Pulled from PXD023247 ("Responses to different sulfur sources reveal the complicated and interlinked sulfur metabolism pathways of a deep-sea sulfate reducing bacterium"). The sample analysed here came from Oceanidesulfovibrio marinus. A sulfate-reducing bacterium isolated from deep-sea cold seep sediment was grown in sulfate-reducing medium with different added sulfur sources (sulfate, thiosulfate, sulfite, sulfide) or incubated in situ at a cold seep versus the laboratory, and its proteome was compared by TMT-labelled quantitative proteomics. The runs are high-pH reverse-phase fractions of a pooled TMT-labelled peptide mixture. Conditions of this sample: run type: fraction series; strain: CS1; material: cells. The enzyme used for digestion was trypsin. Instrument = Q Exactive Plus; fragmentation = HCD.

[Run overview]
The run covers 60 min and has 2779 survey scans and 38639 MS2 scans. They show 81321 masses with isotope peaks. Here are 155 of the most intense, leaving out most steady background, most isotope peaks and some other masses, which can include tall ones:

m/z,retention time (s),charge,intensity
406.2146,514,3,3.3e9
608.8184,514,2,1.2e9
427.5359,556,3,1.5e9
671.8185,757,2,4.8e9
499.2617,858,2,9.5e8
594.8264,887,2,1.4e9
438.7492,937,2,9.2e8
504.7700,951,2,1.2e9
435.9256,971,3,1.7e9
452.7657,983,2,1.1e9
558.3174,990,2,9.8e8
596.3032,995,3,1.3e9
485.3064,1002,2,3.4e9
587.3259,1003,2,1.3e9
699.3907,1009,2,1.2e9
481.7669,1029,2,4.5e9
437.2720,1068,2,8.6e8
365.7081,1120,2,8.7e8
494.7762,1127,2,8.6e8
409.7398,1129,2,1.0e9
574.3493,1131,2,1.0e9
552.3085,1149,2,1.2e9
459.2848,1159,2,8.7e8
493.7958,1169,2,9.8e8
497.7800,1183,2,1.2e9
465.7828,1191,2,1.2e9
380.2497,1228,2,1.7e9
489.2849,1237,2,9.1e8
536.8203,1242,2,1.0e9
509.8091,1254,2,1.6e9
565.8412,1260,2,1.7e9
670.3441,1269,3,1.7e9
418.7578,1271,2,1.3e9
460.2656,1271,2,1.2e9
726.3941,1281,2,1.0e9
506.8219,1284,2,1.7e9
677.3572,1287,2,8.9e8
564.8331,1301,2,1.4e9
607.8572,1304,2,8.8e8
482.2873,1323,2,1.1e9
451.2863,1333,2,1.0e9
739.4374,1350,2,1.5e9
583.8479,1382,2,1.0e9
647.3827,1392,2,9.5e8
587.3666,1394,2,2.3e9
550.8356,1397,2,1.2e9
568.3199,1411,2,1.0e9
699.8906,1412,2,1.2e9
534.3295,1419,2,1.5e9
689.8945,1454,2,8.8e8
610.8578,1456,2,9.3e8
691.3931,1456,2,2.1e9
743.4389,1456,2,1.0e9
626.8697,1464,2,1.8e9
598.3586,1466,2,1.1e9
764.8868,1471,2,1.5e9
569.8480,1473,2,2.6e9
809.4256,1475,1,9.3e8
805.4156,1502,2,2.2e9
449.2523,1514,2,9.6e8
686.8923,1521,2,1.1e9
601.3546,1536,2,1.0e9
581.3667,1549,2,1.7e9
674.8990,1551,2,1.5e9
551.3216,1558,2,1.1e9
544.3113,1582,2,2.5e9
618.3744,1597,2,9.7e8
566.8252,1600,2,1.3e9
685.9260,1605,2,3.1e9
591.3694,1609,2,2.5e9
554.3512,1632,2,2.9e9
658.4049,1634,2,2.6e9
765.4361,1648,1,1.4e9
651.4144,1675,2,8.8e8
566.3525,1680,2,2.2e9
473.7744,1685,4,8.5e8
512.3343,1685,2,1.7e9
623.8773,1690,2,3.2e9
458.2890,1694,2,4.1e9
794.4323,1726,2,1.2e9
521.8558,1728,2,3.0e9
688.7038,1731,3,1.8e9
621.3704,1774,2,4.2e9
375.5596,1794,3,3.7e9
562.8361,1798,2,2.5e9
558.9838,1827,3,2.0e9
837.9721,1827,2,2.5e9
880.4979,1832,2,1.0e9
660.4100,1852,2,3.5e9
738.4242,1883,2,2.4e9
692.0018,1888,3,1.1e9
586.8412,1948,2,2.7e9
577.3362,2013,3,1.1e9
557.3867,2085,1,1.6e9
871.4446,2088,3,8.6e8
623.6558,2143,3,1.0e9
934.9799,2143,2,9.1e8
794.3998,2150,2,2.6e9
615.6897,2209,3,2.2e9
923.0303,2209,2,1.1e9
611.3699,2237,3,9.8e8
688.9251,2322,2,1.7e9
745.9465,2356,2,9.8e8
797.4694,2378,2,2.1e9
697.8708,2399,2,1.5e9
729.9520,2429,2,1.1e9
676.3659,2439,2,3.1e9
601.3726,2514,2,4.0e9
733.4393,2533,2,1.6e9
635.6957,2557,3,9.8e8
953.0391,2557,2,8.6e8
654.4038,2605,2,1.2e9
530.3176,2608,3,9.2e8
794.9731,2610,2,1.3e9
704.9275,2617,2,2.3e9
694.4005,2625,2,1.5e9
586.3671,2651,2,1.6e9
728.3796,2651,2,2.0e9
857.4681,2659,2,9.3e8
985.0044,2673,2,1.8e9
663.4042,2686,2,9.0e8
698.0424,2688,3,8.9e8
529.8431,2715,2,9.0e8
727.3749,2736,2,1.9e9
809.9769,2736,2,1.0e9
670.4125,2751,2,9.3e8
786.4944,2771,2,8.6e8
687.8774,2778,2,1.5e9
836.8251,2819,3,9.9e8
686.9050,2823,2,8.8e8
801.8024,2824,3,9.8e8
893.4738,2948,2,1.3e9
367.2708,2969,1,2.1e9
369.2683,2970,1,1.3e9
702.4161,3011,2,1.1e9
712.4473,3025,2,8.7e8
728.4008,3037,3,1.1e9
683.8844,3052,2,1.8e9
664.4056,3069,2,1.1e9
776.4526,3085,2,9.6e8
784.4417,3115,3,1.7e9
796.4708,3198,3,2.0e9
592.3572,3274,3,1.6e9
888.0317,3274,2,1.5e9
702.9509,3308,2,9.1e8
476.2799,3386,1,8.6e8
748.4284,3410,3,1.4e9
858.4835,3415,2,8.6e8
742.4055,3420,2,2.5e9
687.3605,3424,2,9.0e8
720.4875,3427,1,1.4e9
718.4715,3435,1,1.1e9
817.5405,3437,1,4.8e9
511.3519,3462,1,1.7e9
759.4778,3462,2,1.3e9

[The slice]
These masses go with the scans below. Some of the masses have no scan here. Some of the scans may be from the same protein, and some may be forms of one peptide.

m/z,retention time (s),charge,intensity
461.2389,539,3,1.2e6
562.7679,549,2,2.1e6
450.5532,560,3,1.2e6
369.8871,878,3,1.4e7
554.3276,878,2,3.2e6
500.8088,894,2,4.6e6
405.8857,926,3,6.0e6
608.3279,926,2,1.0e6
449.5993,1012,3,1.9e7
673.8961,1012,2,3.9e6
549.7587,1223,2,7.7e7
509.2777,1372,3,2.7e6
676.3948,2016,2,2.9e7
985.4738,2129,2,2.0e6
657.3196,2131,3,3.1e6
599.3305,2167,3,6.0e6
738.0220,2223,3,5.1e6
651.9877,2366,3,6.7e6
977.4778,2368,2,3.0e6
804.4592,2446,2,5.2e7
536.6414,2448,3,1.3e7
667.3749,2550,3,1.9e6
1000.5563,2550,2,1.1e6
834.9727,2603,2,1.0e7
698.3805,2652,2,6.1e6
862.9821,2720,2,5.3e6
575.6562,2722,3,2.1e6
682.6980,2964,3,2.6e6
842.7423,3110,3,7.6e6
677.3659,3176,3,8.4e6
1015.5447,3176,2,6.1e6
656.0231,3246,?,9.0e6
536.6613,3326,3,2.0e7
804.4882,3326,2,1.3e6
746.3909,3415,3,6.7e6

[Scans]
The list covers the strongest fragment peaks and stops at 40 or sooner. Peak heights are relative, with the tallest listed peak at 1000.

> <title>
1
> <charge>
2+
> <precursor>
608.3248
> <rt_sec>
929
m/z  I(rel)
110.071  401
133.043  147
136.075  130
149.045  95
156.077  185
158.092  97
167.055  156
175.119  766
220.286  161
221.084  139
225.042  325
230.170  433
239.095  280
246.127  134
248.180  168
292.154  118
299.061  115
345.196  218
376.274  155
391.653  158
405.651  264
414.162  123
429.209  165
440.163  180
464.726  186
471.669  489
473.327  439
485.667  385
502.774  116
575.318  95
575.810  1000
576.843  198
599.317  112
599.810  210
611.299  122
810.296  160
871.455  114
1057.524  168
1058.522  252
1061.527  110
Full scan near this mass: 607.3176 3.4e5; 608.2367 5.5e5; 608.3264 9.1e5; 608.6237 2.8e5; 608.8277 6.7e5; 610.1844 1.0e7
Candidate sequences:
  [+229.1629]-DNHFNALR (confidence 0.98)
Protein: Selenobiotic family peptide radical SAM maturase (sbtM, A0ABX6NEW7)
Peaks accounted for: 175.119: y1 | 871.455: y7 | 345.196: b1 | 429.209: b5^2 | 464.726: b6^2 | 158.092: y1-NH3 | 599.317: parent-H2O^2 | 599.810: parent-NH3^2 | 110.071: Imm-H | 230.170: cleaved tag

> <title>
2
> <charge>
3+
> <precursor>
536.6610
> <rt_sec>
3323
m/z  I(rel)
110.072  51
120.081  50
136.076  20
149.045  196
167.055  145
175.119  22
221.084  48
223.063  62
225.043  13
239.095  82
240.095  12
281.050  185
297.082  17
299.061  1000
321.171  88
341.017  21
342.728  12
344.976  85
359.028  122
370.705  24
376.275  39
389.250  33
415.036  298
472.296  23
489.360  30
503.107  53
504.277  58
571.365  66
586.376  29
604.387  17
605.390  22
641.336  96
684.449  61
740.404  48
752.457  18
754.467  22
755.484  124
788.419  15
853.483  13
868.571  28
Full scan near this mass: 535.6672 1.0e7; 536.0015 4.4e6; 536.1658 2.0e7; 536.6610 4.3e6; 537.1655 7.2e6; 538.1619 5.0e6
Candidate sequences:
  [+229.1629]-ELVLAIVHDITR (confidence 0.99)
Protein: histidine kinase (E8L03_15870, A0ABX6NKU0)
Peaks accounted for: 175.119: y1 | 389.250: y3 | 504.277: y4 | 641.336: y5 | 321.171: y5^2 | 740.404: y6 | 370.705: y6^2 | 853.483: y7 | 472.296: b2 | 571.365: b3 | 684.449: b4 | 755.484: b5 | 868.571: b6 | 110.072: Imm-H

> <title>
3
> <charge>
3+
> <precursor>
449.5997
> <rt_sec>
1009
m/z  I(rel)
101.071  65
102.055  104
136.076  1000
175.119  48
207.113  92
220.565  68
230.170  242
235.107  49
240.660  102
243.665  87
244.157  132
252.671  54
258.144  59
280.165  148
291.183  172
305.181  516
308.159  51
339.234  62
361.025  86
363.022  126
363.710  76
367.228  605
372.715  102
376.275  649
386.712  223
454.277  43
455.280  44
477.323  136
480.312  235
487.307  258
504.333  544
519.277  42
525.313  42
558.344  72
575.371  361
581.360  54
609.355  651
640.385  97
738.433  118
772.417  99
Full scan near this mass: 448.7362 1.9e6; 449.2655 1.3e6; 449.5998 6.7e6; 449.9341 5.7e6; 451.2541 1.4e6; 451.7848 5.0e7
Candidate sequences:
  [+229.1629]-HLEYAQK[+229.1629] (confidence 0.99)
Protein: Bifunctional NAD(P)H-hydrate repair enzyme (nnrE, A0ABX6NKW3)
Peaks accounted for: 376.275: y1 | 504.333: y2 | 252.671: y2^2 | 575.371: y3 | 738.433: y4 | 367.228: b1 | 480.312: b2 | 240.660: b2^2 | 609.355: b3 | 305.181: b3^2 | 772.417: b4 | 386.712: b4^2 | 487.307: y2-NH3 | 244.157: y2-NH3^2 | 558.344: y3-NH3 | 339.234: a1 | 581.360: a3 | 207.113: int(YA-CO) | 235.107: int(YA) | 101.071: Imm-Q | 102.055: Imm-E | 136.076: Imm-Y | 230.170: cleaved tag

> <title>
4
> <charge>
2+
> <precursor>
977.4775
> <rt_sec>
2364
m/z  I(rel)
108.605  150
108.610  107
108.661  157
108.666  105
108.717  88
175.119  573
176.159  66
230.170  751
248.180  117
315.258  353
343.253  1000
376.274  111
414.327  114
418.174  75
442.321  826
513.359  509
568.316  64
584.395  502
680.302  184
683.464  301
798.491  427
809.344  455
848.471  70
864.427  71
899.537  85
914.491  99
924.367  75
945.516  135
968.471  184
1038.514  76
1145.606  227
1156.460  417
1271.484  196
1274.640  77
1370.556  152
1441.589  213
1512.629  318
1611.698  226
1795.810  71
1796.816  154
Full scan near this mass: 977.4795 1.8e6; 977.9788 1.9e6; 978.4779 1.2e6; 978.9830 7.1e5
Candidate sequences:
  [+229.1629]-LVAAVDTMDESSAMER (confidence 0.99)
Protein: Bifunctional NAD(P)H-hydrate repair enzyme (nnrE, A0ABX6NKW3)
Peaks accounted for: 175.119: y1 | 680.302: y6 | 809.344: y7 | 924.367: y8 | 1156.460: y10 | 1271.484: y11 | 1370.556: y12 | 1441.589: y13 | 1512.629: y14 | 1611.698: y15 | 343.253: b1 | 442.321: b2 | 513.359: b3 | 584.395: b4 | 683.464: b5 | 798.491: b6 | 899.537: b7 | 1145.606: b9 | 1274.640: b10 | 418.174: y3-NH3 | 315.258: a1 | 414.327: a2 | 968.471: parent-H2O^2 | 230.170: cleaved tag

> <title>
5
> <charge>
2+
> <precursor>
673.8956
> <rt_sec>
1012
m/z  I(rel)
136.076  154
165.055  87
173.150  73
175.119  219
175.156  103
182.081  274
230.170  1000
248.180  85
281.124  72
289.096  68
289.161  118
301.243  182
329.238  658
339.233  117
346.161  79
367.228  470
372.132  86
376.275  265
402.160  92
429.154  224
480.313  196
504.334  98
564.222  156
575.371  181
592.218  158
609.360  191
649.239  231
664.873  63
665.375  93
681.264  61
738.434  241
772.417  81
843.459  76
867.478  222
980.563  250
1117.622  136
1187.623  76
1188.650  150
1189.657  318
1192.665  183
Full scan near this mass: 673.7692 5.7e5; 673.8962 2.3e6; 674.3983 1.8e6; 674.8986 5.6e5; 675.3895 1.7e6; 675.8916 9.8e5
The same neutral mass as scan 3, in a different charge state and at about the same time. Shared peaks include that scan's b1, b2, b3, b4, y1, y2, y3 and y4.
Candidate sequences:
  [+229.1629]-HLEYAQK[+229.1629] (confidence 0.99)
Protein: Bifunctional NAD(P)H-hydrate repair enzyme (nnrE, A0ABX6NKW3)
Peaks accounted for: 376.275: y1 | 504.334: y2 | 575.371: y3 | 738.434: y4 | 867.478: y5 | 980.563: y6 | 367.228: b1 | 480.313: b2 | 609.360: b3 | 772.417: b4 | 843.459: b5 | 339.233: a1 | 665.375: parent-NH3^2 | 136.076: Imm-Y | 230.170: cleaved tag

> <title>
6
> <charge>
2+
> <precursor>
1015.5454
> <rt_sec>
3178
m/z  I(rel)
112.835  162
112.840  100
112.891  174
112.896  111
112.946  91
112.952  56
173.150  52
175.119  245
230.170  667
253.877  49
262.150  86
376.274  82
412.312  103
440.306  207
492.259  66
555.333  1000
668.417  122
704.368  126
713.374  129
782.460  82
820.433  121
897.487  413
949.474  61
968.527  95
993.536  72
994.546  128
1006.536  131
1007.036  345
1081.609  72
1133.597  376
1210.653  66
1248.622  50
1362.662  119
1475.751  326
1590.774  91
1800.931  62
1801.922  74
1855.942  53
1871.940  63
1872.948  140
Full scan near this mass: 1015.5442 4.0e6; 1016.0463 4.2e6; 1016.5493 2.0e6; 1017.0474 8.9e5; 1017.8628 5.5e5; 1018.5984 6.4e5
Candidate sequences:
  [+229.1629]-PLDINDALENTIMVSR (confidence 0.99)
Protein: histidine kinase (E8L03_15870, A0ABX6NKU0)
Peaks accounted for: 175.119: y1 | 262.150: y2 | 492.259: y4 | 820.433: y7 | 949.474: y8 | 1133.597: y10 | 1248.622: y11 | 1362.662: y12 | 1475.751: y13 | 1590.774: y14 | 440.306: b2 | 555.333: b3 | 668.417: b4 | 782.460: b5 | 897.487: b6 | 968.527: b7 | 1081.609: b8 | 1210.653: b9 | 412.312: a2 | 1006.536: parent-H2O^2 | 1007.036: parent-NH3^2 | 230.170: cleaved tag

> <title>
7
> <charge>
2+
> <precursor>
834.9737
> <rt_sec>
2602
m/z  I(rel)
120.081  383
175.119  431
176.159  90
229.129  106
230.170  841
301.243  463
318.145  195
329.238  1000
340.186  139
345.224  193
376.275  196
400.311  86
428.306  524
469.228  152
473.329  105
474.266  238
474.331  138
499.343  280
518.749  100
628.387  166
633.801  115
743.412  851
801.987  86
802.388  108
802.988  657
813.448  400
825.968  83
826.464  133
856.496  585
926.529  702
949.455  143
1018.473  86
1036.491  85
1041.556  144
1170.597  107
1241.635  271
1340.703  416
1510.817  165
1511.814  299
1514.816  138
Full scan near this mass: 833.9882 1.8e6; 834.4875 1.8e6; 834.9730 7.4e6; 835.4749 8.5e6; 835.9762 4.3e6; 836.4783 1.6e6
Candidate sequences:
  [+229.1629]-VVAEDIPLEEVAR (confidence 0.99)
Protein: Selenobiotic family peptide radical SAM maturase (sbtM, A0ABX6NEW7)
Peaks accounted for: 175.119: y1 | 345.224: y3 | 474.266: y4 | 813.448: y7 | 926.529: y8 | 1041.556: y9 | 1170.597: y10 | 1241.635: y11 | 1340.703: y12 | 329.238: b1 | 428.306: b2 | 499.343: b3 | 628.387: b4 | 743.412: b5 | 856.496: b6 | 229.129: y2-NH3 | 301.243: a1 | 400.311: a2 | 825.968: parent-H2O^2 | 826.464: parent-NH3^2 | 340.186: int(PLE) | 469.228: int(PLEE) | 230.170: cleaved tag

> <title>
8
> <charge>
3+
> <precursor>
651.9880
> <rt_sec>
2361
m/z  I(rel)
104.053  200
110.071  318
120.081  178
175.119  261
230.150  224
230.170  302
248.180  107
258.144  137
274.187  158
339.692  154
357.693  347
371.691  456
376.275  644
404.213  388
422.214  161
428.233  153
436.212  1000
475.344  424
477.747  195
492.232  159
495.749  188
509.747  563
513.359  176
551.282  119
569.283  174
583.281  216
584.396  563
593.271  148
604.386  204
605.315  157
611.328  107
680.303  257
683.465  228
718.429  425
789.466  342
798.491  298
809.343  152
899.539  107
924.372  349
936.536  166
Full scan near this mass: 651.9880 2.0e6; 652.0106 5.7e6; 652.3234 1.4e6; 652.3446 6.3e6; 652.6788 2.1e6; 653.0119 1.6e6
The same neutral mass as scan 4, in a different charge state and at about the same time. The peaks in common include that scan's b4, b5, b6, b7, y1, y6, y7 and y8.
Candidate sequences:
  [+229.1629]-LVAAVDTMDESSAMER (confidence 0.99)
Protein: Bifunctional NAD(P)H-hydrate repair enzyme (nnrE, A0ABX6NKW3)
Peaks accounted for: 175.119: y1 | 593.271: y5 | 680.303: y6 | 809.343: y7 | 924.372: y8 | 513.359: b3 | 584.396: b4 | 683.465: b5 | 798.491: b6 | 899.539: b7 | 104.053: Imm-M | 230.170: cleaved tag

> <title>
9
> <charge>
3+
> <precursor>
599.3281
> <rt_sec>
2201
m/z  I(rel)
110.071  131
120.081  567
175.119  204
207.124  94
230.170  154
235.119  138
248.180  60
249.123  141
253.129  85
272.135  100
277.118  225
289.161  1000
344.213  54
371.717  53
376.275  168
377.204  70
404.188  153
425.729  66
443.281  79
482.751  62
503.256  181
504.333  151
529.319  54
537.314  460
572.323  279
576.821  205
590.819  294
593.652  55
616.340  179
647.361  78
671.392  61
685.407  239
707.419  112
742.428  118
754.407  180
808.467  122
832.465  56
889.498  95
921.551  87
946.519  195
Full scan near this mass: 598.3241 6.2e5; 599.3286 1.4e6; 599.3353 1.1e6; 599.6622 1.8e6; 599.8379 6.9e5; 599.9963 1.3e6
Candidate sequences:
  [+229.1629]-NVEIFGGPHLVN[+0.9840]NR (confidence 0.99)
Protein: histidine kinase (E8L03_15870, A0ABX6NKU0)
Peaks accounted for: 175.119: y1 | 289.161: y2 | 404.188: y3 | 503.256: y4 | 616.340: y5 | 377.204: y6^2 | 425.729: y7^2 | 482.751: y9^2 | 344.213: b1 | 443.281: b2 | 572.323: b3 | 685.407: b4 | 889.498: b6 | 946.519: b7 | 590.819: b9^2 | 647.361: b10^2 | 754.407: b12^2 | 272.135: y2-NH3 | 593.652: parent-NH3^3 | 207.124: int(PH-CO) | 235.119: int(PH) | 110.071: Imm-H | 120.081: Imm-F | 230.170: cleaved tag

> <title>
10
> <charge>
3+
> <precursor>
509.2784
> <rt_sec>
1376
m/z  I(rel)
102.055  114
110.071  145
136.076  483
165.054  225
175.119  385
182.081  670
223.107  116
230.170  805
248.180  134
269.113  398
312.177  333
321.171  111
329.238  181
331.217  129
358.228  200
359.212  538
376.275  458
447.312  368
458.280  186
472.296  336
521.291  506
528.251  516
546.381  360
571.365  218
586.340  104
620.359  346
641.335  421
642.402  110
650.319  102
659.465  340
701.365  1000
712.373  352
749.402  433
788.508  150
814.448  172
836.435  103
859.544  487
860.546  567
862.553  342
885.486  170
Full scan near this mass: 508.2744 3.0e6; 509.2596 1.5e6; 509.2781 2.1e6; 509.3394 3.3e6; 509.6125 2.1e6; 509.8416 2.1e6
Candidate sequences:
  [+229.1629]-VEQDLALSEHR (confidence 0.99)
Protein: histidine kinase (E8L03_15870, A0ABX6NKU0)
Peaks accounted for: 175.119: y1 | 312.177: y2 | 528.251: y4 | 641.335: y5 | 321.171: y5^2 | 712.373: y6 | 329.238: b1 | 458.280: b2 | 586.340: b3 | 701.365: b4 | 814.448: b5 | 885.486: b6 | 102.055: Imm-E | 110.071: Imm-H | 230.170: cleaved tag

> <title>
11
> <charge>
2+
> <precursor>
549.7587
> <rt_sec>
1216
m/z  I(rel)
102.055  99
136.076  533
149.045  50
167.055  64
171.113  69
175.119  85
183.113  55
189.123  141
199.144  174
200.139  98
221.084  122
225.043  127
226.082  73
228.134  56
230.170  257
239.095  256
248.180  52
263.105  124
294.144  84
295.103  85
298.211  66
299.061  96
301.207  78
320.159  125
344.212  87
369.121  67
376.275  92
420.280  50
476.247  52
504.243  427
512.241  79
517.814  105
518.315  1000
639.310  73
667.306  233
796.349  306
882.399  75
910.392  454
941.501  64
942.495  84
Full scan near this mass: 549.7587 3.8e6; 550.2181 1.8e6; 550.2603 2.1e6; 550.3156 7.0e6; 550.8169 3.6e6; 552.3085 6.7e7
Candidate sequences:
  [+229.1629]-NC[+57.0215]YENLG (confidence 0.65)
Protein: Response regulator (DQK91_04805, A0A6P1ZK73), if the peptide is right
Peaks accounted for: 189.123: y2 | 344.212: b1 | 504.243: b2 | 667.306: b3 | 796.349: b4 | 910.392: b5 | 171.113: y2-H2O | 476.247: a2 | 639.310: a3 | 882.399: a5 | 102.055: Imm-E | 136.076: Imm-Y | 230.170: cleaved tag

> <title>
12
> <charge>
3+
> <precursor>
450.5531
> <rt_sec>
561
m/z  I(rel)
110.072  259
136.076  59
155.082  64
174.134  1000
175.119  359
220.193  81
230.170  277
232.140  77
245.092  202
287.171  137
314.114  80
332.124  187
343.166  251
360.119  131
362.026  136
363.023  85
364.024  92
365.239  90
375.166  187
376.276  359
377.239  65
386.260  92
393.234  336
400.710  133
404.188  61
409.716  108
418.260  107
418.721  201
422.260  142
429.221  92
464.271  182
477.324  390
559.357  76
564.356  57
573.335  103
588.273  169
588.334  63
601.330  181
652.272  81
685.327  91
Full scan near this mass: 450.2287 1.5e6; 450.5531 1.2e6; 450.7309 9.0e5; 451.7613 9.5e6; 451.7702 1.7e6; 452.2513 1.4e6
Candidate sequences:
  [+229.1629]-FSHPGESGM[+15.9949]R (confidence 0.95)
Protein: histidine kinase (E8L03_15870, A0ABX6NKU0)
Peaks accounted for: 175.119: y1 | 652.272: y6 | 375.166: y7^2 | 377.239: b1 | 464.271: b2 | 601.330: b3 | 588.273: b9^2 | 685.327: y7-CH4SO | 343.166: y7-CH4SO^2 | 573.335: a3 | 429.221: parent-CH4SO^3 | 110.072: Imm-H | 230.170: cleaved tag

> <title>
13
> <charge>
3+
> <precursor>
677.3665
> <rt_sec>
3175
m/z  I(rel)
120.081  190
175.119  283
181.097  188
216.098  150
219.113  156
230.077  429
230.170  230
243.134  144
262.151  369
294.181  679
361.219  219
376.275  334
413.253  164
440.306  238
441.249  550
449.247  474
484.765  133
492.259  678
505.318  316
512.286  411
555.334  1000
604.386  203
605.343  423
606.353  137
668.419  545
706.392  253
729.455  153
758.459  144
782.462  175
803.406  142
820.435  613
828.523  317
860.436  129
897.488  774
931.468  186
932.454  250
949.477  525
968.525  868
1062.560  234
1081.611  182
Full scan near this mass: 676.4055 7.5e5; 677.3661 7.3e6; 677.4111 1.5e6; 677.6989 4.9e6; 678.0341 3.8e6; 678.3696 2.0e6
Same neutral mass as scan 6, at another charge and at about the same time. Shared peaks include scan 6's b6, b7, b8, y1, y2, y4, y7 and y8.
Candidate sequences:
  [+229.1629]-PLDINDALENTIMVSR (confidence 0.99)
Protein: histidine kinase (E8L03_15870, A0ABX6NKU0)
Peaks accounted for: 175.119: y1 | 262.151: y2 | 361.219: y3 | 492.259: y4 | 605.343: y5 | 706.392: y6 | 820.435: y7 | 949.477: y8 | 1062.560: y9 | 440.306: b2 | 555.334: b3 | 668.419: b4 | 782.462: b5 | 897.488: b6 | 968.525: b7 | 1081.611: b8 | 803.406: y7-NH3 | 931.468: y8-H2O | 932.454: y8-NH3 | 216.098: int(NT) | 230.077: int(ND) | 243.134: int(LE) | 230.170: cleaved tag

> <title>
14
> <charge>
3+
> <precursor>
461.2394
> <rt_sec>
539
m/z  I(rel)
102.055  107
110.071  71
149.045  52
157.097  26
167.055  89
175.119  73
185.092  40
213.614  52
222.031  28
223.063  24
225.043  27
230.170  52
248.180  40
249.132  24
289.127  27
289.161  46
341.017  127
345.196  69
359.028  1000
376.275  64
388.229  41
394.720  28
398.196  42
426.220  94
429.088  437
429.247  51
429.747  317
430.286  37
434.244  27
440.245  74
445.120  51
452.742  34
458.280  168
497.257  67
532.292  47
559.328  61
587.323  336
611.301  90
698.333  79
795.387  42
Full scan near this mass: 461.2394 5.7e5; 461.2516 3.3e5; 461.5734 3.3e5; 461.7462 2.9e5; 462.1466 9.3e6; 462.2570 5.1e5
Candidate sequences:
  [+229.1629]-DLEPSNAHNR (confidence 0.99)
Protein: histidine kinase (E8L03_15870, A0ABX6NKU0)
Peaks accounted for: 175.119: y1 | 289.161: y2 | 426.220: y3 | 213.614: y3^2 | 497.257: y4 | 249.132: y4^2 | 611.301: y5 | 698.333: y6 | 795.387: y7 | 398.196: y7^2 | 345.196: b1 | 458.280: b2 | 587.323: b3 | 430.286: a2 | 559.328: a3 | 102.055: Imm-E | 110.071: Imm-H | 230.170: cleaved tag

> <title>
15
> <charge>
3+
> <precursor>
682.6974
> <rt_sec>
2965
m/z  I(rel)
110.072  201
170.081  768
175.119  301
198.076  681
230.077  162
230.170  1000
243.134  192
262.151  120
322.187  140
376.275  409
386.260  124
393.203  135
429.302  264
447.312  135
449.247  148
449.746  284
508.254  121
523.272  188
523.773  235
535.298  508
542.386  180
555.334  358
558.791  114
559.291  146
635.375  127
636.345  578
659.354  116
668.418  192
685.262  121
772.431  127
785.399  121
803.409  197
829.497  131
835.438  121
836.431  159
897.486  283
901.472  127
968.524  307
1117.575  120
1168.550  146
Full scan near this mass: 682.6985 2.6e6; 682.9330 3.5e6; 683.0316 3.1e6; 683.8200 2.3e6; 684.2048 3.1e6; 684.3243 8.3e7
Compared with scan 13, the neutral mass is about 15.99 Da heavier. Shared peaks include that scan's b3, b4, b6, b7, y1 and y2. Shifted by that mass: that scan's y4 to 508.254, y7 to 836.431.
Candidate sequences:
  [+229.1629]-PLDINDALENTIM[+15.9949]VSR (confidence 0.99)
Protein: histidine kinase (E8L03_15870, A0ABX6NKU0)
Peaks accounted for: 175.119: y1 | 262.151: y2 | 508.254: y4 | 836.431: y7 | 555.334: b3 | 668.418: b4 | 897.486: b6 | 968.524: b7 | 772.431: y7-CH4SO | 901.472: y8-CH4SO | 230.170: cleaved tag

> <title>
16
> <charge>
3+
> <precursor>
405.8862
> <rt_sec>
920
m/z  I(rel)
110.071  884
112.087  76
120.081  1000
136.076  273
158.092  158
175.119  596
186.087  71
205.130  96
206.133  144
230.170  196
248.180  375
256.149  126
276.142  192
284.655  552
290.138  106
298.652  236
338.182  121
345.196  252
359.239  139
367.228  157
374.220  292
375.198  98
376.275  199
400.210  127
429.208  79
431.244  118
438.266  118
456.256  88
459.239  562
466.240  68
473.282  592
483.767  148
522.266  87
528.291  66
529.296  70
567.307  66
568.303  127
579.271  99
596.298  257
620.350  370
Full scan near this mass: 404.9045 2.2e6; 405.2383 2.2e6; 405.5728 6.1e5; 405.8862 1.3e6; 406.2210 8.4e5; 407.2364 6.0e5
Same neutral mass as scan 1, at another charge and at about the same time. The peaks in common include scan 1's b1, b5^2 and y1.
Candidate sequences:
  [+229.1629]-DNHFNALR (confidence 0.99)
Protein: Selenobiotic family peptide radical SAM maturase (sbtM, A0ABX6NEW7)
Peaks accounted for: 175.119: y1 | 359.239: y3 | 473.282: y4 | 620.350: y5 | 345.196: b1 | 459.239: b2 | 596.298: b3 | 298.652: b3^2 | 429.208: b5^2 | 158.092: y1-NH3 | 456.256: y4-NH3 | 579.271: b3-NH3 | 290.138: b3-NH3^2 | 431.244: a2 | 568.303: a3 | 400.210: parent-NH3^3 | 186.087: int(NA) | 110.071: Imm-H | 112.087: Imm-R-NH3 | 120.081: Imm-F | 230.170: cleaved tag

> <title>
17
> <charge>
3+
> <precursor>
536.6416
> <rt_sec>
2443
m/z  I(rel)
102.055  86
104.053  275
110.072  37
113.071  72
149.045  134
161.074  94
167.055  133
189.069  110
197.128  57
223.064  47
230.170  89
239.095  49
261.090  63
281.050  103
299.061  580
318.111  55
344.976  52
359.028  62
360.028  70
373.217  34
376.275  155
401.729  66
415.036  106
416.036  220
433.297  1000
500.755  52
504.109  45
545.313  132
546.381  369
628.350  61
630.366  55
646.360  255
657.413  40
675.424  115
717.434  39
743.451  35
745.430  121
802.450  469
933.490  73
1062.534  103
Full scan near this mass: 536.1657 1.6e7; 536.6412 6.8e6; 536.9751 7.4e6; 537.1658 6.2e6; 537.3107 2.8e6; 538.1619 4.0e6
Candidate sequences:
  [+229.1629]-SLDTVGMELGK[+229.1629] (confidence 0.99)
Protein: DctP family TRAP transporter solute-binding subunit (E8L03_07295, A0ABX6NGM1)
Peaks accounted for: 376.275: y1 | 433.297: y2 | 546.381: y3 | 675.424: y4 | 545.313: b3 | 646.360: b4 | 745.430: b5 | 802.450: b6 | 933.490: b7 | 1062.534: b8 | 657.413: y4-H2O | 628.350: b4-H2O | 717.434: a5 | 161.074: int(GM-CO) | 189.069: int(GM) | 261.090: int(ME) | 318.111: int(GME) | 102.055: Imm-E | 104.053: Imm-M | 230.170: cleaved tag

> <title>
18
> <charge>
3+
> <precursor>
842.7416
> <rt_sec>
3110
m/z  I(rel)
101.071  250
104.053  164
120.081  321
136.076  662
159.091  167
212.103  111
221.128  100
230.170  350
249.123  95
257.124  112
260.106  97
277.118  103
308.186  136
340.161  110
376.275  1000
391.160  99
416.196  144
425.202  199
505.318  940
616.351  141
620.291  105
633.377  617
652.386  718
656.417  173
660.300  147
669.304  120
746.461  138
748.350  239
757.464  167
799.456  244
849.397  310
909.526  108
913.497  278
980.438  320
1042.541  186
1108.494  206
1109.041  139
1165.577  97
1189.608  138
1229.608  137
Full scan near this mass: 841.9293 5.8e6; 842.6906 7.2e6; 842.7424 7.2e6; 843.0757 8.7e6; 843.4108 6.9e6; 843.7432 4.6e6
Candidate sequences:
  [+229.1629]-M[+15.9949]DQQTMQQTFENFFEK[+229.1629] (confidence 0.99)
Protein: Uncharacterized protein (DQK91_14245, A0A6P1ZEN1)
Peaks accounted for: 376.275: y1 | 505.318: y2 | 652.386: y3 | 799.456: y4 | 913.497: y5 | 1042.541: y6 | 1189.608: y7 | 620.291: b3 | 748.350: b4 | 849.397: b5 | 980.438: b6 | 1108.494: b7 | 221.128: int(TF-CO) | 249.123: int(TF) | 257.124: int(QQ) | 260.106: int(MQ) | 277.118: int(FE) | 391.160: int(FEN) | 101.071: Imm-Q | 104.053: Imm-M | 120.081: Imm-F | 230.170: cleaved tag

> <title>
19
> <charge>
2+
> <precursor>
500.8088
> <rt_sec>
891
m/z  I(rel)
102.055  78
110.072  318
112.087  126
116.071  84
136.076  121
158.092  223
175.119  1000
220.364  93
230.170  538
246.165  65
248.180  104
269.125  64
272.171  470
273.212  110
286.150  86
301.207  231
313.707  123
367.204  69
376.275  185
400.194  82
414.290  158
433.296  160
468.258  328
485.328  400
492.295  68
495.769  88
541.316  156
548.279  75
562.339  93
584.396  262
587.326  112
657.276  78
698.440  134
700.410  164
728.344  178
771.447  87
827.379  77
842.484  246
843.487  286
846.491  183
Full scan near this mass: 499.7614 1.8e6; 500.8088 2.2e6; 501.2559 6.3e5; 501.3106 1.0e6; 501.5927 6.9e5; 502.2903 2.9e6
Candidate sequences:
  [+229.1629]-AIAVNQR (confidence 0.99)
Protein: CoA-disulfide reductase (E8L03_02275, A0ABX6NE03)
Peaks accounted for: 175.119: y1 | 587.326: y5 | 700.410: y6 | 301.207: b1 | 414.290: b2 | 485.328: b3 | 584.396: b4 | 698.440: b5 | 158.092: y1-NH3 | 286.150: y2-NH3 | 400.194: y3-NH3 | 273.212: a1 | 492.295: parent-NH3^2 | 112.087: Imm-R-NH3 | 230.170: cleaved tag

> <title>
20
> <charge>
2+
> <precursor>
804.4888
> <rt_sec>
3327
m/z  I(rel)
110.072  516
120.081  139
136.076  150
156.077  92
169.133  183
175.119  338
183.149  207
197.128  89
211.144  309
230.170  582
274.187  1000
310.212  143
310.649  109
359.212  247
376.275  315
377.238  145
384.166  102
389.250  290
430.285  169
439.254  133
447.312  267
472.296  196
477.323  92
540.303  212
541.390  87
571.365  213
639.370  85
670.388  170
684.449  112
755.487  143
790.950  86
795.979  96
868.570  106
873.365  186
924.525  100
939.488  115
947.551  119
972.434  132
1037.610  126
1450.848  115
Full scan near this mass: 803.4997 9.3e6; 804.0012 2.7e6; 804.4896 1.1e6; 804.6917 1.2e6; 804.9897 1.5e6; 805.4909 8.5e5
Same neutral mass as scan 2, at another charge and at about the same time. The peaks in common include scan 2's b2, b3, b4, b5, b6, y1 and y3.
Candidate sequences:
  [+229.1629]-ELVLAIVHDITR (confidence 0.99)
Protein: histidine kinase (E8L03_15870, A0ABX6NKU0)
Peaks accounted for: 175.119: y1 | 389.250: y3 | 924.525: y8 | 1037.610: y9 | 359.212: b1 | 472.296: b2 | 571.365: b3 | 684.449: b4 | 755.487: b5 | 868.570: b6 | 795.979: parent-NH3^2 | 110.072: Imm-H | 230.170: cleaved tag

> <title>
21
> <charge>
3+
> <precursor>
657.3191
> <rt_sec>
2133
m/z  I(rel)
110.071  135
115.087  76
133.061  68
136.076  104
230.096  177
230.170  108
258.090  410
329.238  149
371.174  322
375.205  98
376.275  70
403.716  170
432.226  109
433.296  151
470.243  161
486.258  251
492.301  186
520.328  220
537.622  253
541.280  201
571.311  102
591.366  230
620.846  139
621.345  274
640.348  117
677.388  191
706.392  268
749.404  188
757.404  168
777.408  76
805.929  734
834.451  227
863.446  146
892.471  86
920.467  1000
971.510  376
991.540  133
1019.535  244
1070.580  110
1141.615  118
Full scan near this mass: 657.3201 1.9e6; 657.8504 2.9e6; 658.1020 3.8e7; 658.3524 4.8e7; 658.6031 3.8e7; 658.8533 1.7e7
Candidate sequences:
  [+229.1629]-LVAAVDTMDESSAM[+15.9949]ER (confidence 0.30)
  [+229.1629]-LVAAVDTM[+15.9949]DESSAMER (confidence 0.25)
Localization is not certain.
Protein: Bifunctional NAD(P)H-hydrate repair enzyme (nnrE, A0ABX6NKW3), if the peptide is right
Fragments explained for the first candidate: 230.170: cleaved tag
Likely also present: [+229.1629]-VYEQGGGVPC[+57.0215]LVAVHQDASGK[+229.1629], 4+, precursor 658.10. Ions: 376.275: y1 | 433.296: y2 | 492.301: b2 | 520.328: y3 | 591.366: y4 | 621.345: b3 | 706.392: y5 | 749.404: b4 | 834.451: y6 | 863.446: b6 | 920.467: b7 | 971.510: y7 | 1019.535: b8 | 1070.580: y8 | 1141.615: y9

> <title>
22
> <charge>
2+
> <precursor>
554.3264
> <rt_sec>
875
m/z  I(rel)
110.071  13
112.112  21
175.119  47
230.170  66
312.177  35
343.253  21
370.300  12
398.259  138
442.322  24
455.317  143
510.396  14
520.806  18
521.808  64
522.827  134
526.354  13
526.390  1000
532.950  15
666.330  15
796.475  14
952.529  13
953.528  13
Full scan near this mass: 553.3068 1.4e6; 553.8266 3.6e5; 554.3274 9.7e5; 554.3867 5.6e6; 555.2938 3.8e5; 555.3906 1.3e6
Candidate sequences:
  [+229.1629]-IVPGAEHR (confidence 0.90)
Protein: diguanylate cyclase (DQK91_03080, A0A6P1ZML7)
Peaks accounted for: 175.119: y1 | 312.177: y2 | 666.330: y6 | 343.253: b1 | 442.322: b2 | 796.475: b6 | 110.071: Imm-H | 230.170: cleaved tag

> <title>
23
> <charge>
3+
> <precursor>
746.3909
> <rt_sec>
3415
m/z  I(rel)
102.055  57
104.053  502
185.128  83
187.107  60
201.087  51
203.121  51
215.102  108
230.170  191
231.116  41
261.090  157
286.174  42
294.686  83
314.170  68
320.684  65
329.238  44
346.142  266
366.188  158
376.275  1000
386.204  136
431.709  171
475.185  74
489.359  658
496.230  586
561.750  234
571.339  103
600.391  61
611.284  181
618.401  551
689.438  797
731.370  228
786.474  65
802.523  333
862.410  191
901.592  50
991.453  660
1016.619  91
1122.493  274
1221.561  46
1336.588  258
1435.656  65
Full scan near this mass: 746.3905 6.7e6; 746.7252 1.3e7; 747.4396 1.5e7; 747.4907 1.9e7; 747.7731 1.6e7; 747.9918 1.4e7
Candidate sequences:
  [+229.1629]-VNQC[+57.0215]MEMVDVIAELK[+229.1629] (confidence 0.90)
Protein: Response regulator (DQK91_04805, A0A6P1ZK73)
Peaks accounted for: 376.275: y1 | 489.359: y2 | 618.401: y3 | 689.438: y4 | 802.523: y5 | 901.592: y6 | 1016.619: y7 | 329.238: b1 | 571.339: b3 | 731.370: b4 | 862.410: b5 | 991.453: b6 | 1122.493: b7 | 1221.561: b8 | 1336.588: b9 | 1435.656: b10 | 600.391: y3-H2O | 185.128: int(IA) | 187.107: int(VD-CO) | 201.087: int(AE) | 203.121: int(MV-CO) | 215.102: int(VD) | 231.116: int(MV) | 261.090: int(ME) | 314.170: int(VDV) | 346.142: int(MVD) | 475.185: int(EMVD) | 102.055: Imm-E | 104.053: Imm-M | 230.170: cleaved tag

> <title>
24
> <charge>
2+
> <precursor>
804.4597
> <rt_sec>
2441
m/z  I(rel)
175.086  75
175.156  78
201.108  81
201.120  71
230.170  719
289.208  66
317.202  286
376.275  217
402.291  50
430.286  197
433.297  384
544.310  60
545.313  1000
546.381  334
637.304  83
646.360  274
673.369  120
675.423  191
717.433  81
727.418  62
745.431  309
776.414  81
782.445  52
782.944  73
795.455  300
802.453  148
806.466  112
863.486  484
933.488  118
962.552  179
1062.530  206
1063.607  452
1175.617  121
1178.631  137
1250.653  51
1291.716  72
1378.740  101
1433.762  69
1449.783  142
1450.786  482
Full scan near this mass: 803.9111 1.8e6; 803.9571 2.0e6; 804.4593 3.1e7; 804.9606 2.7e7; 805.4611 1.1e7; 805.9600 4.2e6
Same neutral mass as scan 17, at another charge and at about the same time. Recurring here: that scan's b5, b6, b7, b8, y1, y2, y3 and y4.
Candidate sequences:
  [+229.1629]-SLDTVGMELGK[+229.1629] (confidence 0.99)
Protein: DctP family TRAP transporter solute-binding subunit (E8L03_07295, A0ABX6NGM1)
Peaks accounted for: 376.275: y1 | 433.297: y2 | 546.381: y3 | 675.423: y4 | 806.466: y5 | 863.486: y6 | 962.552: y7 | 1063.607: y8 | 1178.631: y9 | 1291.716: y10 | 317.202: b1 | 430.286: b2 | 545.313: b3 | 646.360: b4 | 745.431: b5 | 802.453: b6 | 933.488: b7 | 1062.530: b8 | 1175.617: b9 | 727.418: b5-H2O | 289.208: a1 | 402.291: a2 | 717.433: a5 | 795.455: parent-H2O^2 | 230.170: cleaved tag

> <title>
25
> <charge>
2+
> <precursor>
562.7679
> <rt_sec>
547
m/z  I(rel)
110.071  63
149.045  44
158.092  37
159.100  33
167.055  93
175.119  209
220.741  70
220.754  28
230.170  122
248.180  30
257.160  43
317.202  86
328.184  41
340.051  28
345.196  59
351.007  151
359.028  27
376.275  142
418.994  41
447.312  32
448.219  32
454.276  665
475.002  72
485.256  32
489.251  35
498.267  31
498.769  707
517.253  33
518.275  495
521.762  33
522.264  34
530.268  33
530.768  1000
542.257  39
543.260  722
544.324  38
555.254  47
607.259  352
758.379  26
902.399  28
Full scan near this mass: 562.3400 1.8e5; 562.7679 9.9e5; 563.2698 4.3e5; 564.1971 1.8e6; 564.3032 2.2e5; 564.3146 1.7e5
Candidate sequences:
  [+229.1629]-DM[+15.9949]DPM[+15.9949]VR (confidence 0.95)
Protein: Response regulator (DQK91_04805, A0A6P1ZK73)
Peaks accounted for: 175.119: y1 | 518.275: y4 | 345.196: b1 | 607.259: b3 | 158.092: y1-NH3 | 257.160: y2-NH3 | 454.276: y4-CH4SO | 543.260: b3-CH4SO | 317.202: a1 | 530.768: parent-CH4SO^2 | 230.170: cleaved tag

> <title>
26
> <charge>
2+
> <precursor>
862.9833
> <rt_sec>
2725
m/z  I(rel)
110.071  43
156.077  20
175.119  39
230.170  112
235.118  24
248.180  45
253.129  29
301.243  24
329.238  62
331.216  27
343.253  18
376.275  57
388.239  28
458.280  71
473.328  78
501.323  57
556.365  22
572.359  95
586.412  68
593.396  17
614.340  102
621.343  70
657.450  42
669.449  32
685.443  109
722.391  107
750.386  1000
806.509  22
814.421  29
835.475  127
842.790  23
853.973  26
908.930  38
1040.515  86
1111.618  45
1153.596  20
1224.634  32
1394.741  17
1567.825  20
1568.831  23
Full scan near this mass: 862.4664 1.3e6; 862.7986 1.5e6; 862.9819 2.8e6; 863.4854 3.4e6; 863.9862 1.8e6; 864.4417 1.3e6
Candidate sequences:
  [+229.1629]-TGIALPEAEPWVGR (confidence 0.99)
Protein: Bifunctional NAD(P)H-hydrate repair enzyme (nnrE, A0ABX6NKW3)
Peaks accounted for: 175.119: y1 | 614.340: y5 | 814.421: y7 | 1040.515: y9 | 1153.596: y10 | 1224.634: y11 | 331.216: b1 | 388.239: b2 | 501.323: b3 | 572.359: b4 | 685.443: b5 | 1111.618: b9 | 1394.741: b11 | 473.328: a3 | 657.450: a5 | 853.973: parent-H2O^2 | 230.170: cleaved tag

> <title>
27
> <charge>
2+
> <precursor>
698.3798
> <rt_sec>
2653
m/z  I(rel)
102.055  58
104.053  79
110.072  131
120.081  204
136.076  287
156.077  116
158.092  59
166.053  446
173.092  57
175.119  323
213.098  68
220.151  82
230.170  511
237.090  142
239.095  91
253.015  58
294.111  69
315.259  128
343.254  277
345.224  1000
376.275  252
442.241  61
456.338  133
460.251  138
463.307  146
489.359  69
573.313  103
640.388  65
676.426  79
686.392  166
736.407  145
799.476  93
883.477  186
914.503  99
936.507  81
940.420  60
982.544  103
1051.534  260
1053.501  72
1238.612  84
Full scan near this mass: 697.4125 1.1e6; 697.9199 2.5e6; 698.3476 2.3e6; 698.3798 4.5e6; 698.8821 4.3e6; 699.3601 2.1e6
Candidate sequences:
  [+229.1629]-LLGYMEN[+0.9840]GIR (confidence 0.99)
Protein: DctP family TRAP transporter solute-binding subunit (E8L03_07295, A0ABX6NGM1)
Peaks accounted for: 175.119: y1 | 345.224: y3 | 460.251: y4 | 940.420: y8 | 1053.501: y9 | 343.254: b1 | 456.338: b2 | 676.426: b4 | 936.507: b6 | 1051.534: b7 | 158.092: y1-NH3 | 442.241: y4-H2O | 315.259: a1 | 102.055: Imm-E | 104.053: Imm-M | 136.076: Imm-Y | 230.170: cleaved tag

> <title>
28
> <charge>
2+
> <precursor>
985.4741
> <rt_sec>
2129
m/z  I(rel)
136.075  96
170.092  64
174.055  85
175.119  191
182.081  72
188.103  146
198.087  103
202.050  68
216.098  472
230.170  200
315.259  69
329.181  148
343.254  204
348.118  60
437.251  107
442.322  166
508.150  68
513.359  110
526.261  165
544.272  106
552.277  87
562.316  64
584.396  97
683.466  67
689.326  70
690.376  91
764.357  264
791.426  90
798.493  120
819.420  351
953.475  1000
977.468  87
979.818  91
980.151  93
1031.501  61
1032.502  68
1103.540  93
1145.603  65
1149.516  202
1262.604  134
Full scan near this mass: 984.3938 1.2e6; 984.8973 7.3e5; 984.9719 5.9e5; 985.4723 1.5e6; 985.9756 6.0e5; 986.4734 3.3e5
Against scan 8, this peptide measures about 15.99 Da heavier. The peaks in common include scan 8's b3, b4, b5, b6 and y1.
Candidate sequences:
  [+229.1629]-LVAAVDTMDESSAM[+15.9949]ER (confidence 0.90)
  [+229.1629]-LVAAVDTM[+15.9949]DESSAMER (confidence 0.05)
Localization is not certain.
Protein: Bifunctional NAD(P)H-hydrate repair enzyme (nnrE, A0ABX6NKW3)
Fragments explained for the first candidate: 175.119: y1 | 343.254: b1 | 442.322: b2 | 513.359: b3 | 584.396: b4 | 683.466: b5 | 798.493: b6 | 1145.603: b9 | 315.259: a1 | 953.475: parent-CH4SO^2 | 230.170: cleaved tag

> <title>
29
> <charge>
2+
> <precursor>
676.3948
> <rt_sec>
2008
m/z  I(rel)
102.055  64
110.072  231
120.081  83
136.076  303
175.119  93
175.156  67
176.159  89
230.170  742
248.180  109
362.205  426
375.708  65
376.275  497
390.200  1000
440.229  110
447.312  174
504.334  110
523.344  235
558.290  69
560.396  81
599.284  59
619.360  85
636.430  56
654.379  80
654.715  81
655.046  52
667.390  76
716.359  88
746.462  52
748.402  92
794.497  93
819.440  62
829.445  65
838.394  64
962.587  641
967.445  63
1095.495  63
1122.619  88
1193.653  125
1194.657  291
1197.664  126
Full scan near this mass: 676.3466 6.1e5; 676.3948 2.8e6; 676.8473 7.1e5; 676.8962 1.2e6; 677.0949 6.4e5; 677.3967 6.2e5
Candidate sequences:
  [+229.1629]-C[+57.0215]PAGTIFK[+229.1629] (confidence 0.99)
Protein: Uncharacterized protein (DQK91_14245, A0A6P1ZEN1)
Peaks accounted for: 376.275: y1 | 523.344: y2 | 636.430: y3 | 794.497: y5 | 962.587: y7 | 390.200: b1 | 558.290: b3 | 716.359: b5 | 829.445: b6 | 362.205: a1 | 667.390: parent-H2O^2 | 120.081: Imm-F | 230.170: cleaved tag
Likely also present: [+229.1629]-GMQEYEQLAEDQK[+229.1629], 3+, precursor 676.34. Ions: 504.334: y2 | 619.360: y3 | 748.402: y4 | 819.440: y5 | 838.394: b5 | 967.445: b6 | 1095.495: b7

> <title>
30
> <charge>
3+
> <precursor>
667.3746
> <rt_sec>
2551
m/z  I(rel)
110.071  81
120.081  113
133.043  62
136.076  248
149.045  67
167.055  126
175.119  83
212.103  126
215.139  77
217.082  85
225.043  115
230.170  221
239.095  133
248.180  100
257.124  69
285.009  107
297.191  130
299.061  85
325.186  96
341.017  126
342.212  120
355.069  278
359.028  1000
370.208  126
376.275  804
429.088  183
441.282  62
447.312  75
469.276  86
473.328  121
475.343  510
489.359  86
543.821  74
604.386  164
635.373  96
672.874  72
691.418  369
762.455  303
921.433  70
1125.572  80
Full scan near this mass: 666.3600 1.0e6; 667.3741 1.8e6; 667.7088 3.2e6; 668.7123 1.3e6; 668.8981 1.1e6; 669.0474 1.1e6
Candidate sequences:
  AGAGLVTIAC[+57.0215]PGGIASEVK[+229.1629] (confidence 0.99)
Protein: Bifunctional NAD(P)H-hydrate repair enzyme (nnrE, A0ABX6NKW3)
Peaks accounted for: 376.275: y1 | 475.343: y2 | 604.386: y3 | 691.418: y4 | 762.455: y5 | 543.821: y9^2 | 257.124: b4 | 370.208: b5 | 469.276: b6 | 1125.572: b13 | 342.212: a5 | 441.282: a6 | 212.103: int(PGG) | 325.186: int(PGGI) | 133.043: Imm-C(cam) | 230.170: cleaved tag

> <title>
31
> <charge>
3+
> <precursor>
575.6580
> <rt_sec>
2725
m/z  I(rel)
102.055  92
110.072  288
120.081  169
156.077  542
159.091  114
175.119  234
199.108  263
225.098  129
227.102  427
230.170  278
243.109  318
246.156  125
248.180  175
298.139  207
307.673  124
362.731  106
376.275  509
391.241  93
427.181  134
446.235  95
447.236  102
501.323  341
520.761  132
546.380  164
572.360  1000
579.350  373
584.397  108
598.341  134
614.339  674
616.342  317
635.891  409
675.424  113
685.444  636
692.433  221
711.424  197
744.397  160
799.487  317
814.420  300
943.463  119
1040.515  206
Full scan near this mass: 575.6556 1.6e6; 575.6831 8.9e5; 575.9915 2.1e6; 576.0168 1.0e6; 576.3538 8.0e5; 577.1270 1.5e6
Same neutral mass as scan 26, in a different charge state and at about the same time. Recurring here: that scan's b3, b4, b5, y1, y5, y7 and y9.
Candidate sequences:
  [+229.1629]-TGIALPEAEPWVGR (confidence 0.99)
Protein: Bifunctional NAD(P)H-hydrate repair enzyme (nnrE, A0ABX6NKW3)
Peaks accounted for: 175.119: y1 | 614.339: y5 | 307.673: y5^2 | 814.420: y7 | 943.463: y8 | 1040.515: y9 | 520.761: y9^2 | 501.323: b3 | 572.360: b4 | 685.444: b5 | 298.139: int(PEA) | 427.181: int(PEAE) | 102.055: Imm-E | 159.091: Imm-W | 230.170: cleaved tag

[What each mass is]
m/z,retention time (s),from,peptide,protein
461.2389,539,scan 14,[+229.1629]-DLEPSNAHNR,histidine kinase (A0ABX6NKU0)
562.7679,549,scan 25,[+229.1629]-DM[+15.9949]DPM[+15.9949]VR,Response regulator (A0A6P1ZK73)
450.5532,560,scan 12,[+229.1629]-FSHPGESGM[+15.9949]R,histidine kinase (A0ABX6NKU0)
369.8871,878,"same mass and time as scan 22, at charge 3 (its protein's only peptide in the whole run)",[+229.1629]-IVPGAEHR,diguanylate cyclase (A0A6P1ZML7) (rests on one peptide)
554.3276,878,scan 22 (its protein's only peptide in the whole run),[+229.1629]-IVPGAEHR,diguanylate cyclase (A0A6P1ZML7) (rests on one peptide)
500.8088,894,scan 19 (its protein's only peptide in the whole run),[+229.1629]-AIAVNQR,CoA-disulfide reductase (A0ABX6NE03) (rests on one peptide)
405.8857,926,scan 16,[+229.1629]-DNHFNALR,sbtM
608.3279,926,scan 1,[+229.1629]-DNHFNALR,sbtM
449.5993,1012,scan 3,[+229.1629]-HLEYAQK[+229.1629],nnrE
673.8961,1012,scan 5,[+229.1629]-HLEYAQK[+229.1629],nnrE
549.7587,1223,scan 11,[+229.1629]-NC[+57.0215]YENLG (uncertain),"Response regulator (A0A6P1ZK73), if the peptide is right"
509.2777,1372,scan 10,[+229.1629]-VEQDLALSEHR,histidine kinase (A0ABX6NKU0)
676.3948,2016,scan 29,[+229.1629]-C[+57.0215]PAGTIFK[+229.1629],Uncharacterized protein (A0A6P1ZEN1)
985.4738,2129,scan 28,[+229.1629]-LVAAVDTMDESSAM[+15.9949]ER (site uncertain),nnrE
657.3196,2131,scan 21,[+229.1629]-LVAAVDTMDESSAM[+15.9949]ER (only a guess),"nnrE, if the peptide is right"
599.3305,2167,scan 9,[+229.1629]-NVEIFGGPHLVN[+0.9840]NR,histidine kinase (A0ABX6NKU0)
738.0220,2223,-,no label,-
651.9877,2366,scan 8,[+229.1629]-LVAAVDTMDESSAMER,nnrE
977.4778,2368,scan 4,[+229.1629]-LVAAVDTMDESSAMER,nnrE
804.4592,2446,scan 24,[+229.1629]-SLDTVGMELGK[+229.1629],DctP family TRAP transporter solute-binding subunit (A0ABX6NGM1)
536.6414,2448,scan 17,[+229.1629]-SLDTVGMELGK[+229.1629],DctP family TRAP transporter solute-binding subunit (A0ABX6NGM1)
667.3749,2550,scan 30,AGAGLVTIAC[+57.0215]PGGIASEVK[+229.1629],nnrE
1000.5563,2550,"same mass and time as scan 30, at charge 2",AGAGLVTIAC[+57.0215]PGGIASEVK[+229.1629],nnrE
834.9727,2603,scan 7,[+229.1629]-VVAEDIPLEEVAR,sbtM
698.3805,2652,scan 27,[+229.1629]-LLGYMEN[+0.9840]GIR,DctP family TRAP transporter solute-binding subunit (A0ABX6NGM1)
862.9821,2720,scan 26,[+229.1629]-TGIALPEAEPWVGR,nnrE
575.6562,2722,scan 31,[+229.1629]-TGIALPEAEPWVGR,nnrE
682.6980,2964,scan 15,[+229.1629]-PLDINDALENTIM[+15.9949]VSR,histidine kinase (A0ABX6NKU0)
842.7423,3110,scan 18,[+229.1629]-M[+15.9949]DQQTMQQTFENFFEK[+229.1629],Uncharacterized protein (A0A6P1ZEN1)
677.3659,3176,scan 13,[+229.1629]-PLDINDALENTIMVSR,histidine kinase (A0ABX6NKU0)
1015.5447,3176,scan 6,[+229.1629]-PLDINDALENTIMVSR,histidine kinase (A0ABX6NKU0)
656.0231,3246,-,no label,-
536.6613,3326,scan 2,[+229.1629]-ELVLAIVHDITR,histidine kinase (A0ABX6NKU0)
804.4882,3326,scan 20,[+229.1629]-ELVLAIVHDITR,histidine kinase (A0ABX6NKU0)
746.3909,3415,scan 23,[+229.1629]-VNQC[+57.0215]MEMVDVIAELK[+229.1629],Response regulator (A0A6P1ZK73)

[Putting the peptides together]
- Scans 1, 7 and 16: 2 peptides of Selenobiotic family peptide radical SAM maturase (sbtM, A0ABX6NEW7). These scans cover residues 142-154 and 424-431 of its 542 residues.
- Scans 2, 6, 9, 10, 12, 13, 14, 15 and 20: 6 peptides of histidine kinase (E8L03_15870, A0ABX6NKU0). These scans cover residues 504-514, 718-743, 824-833 and 987-1012 of its 1154 residues.
- Scans 3, 4, 5, 8, 26, 28, 30 and 31: 4 peptides of Bifunctional NAD(P)H-hydrate repair enzyme (nnrE, A0ABX6NKW3). These scans cover residues 115-121, 224-237, 306-324 and 423-438 of its 574 residues. Scan 21 may belong here too.
- Scans 17, 24 and 27: 2 peptides of DctP family TRAP transporter solute-binding subunit (E8L03_07295, A0ABX6NGM1). These scans cover residues 118-128 and 137-146 of its 324 residues.
- Scans 18 and 29: 2 peptides of Uncharacterized protein (DQK91_14245, A0A6P1ZEN1). These scans cover residues 1-16 and 48-55 of its 97 residues.
- Scans 23 and 25: 2 peptides of Response regulator (DQK91_04805, A0A6P1ZK73). These scans cover residues 111-117 and 242-256 of its 263 residues. Scan 11 may belong here too.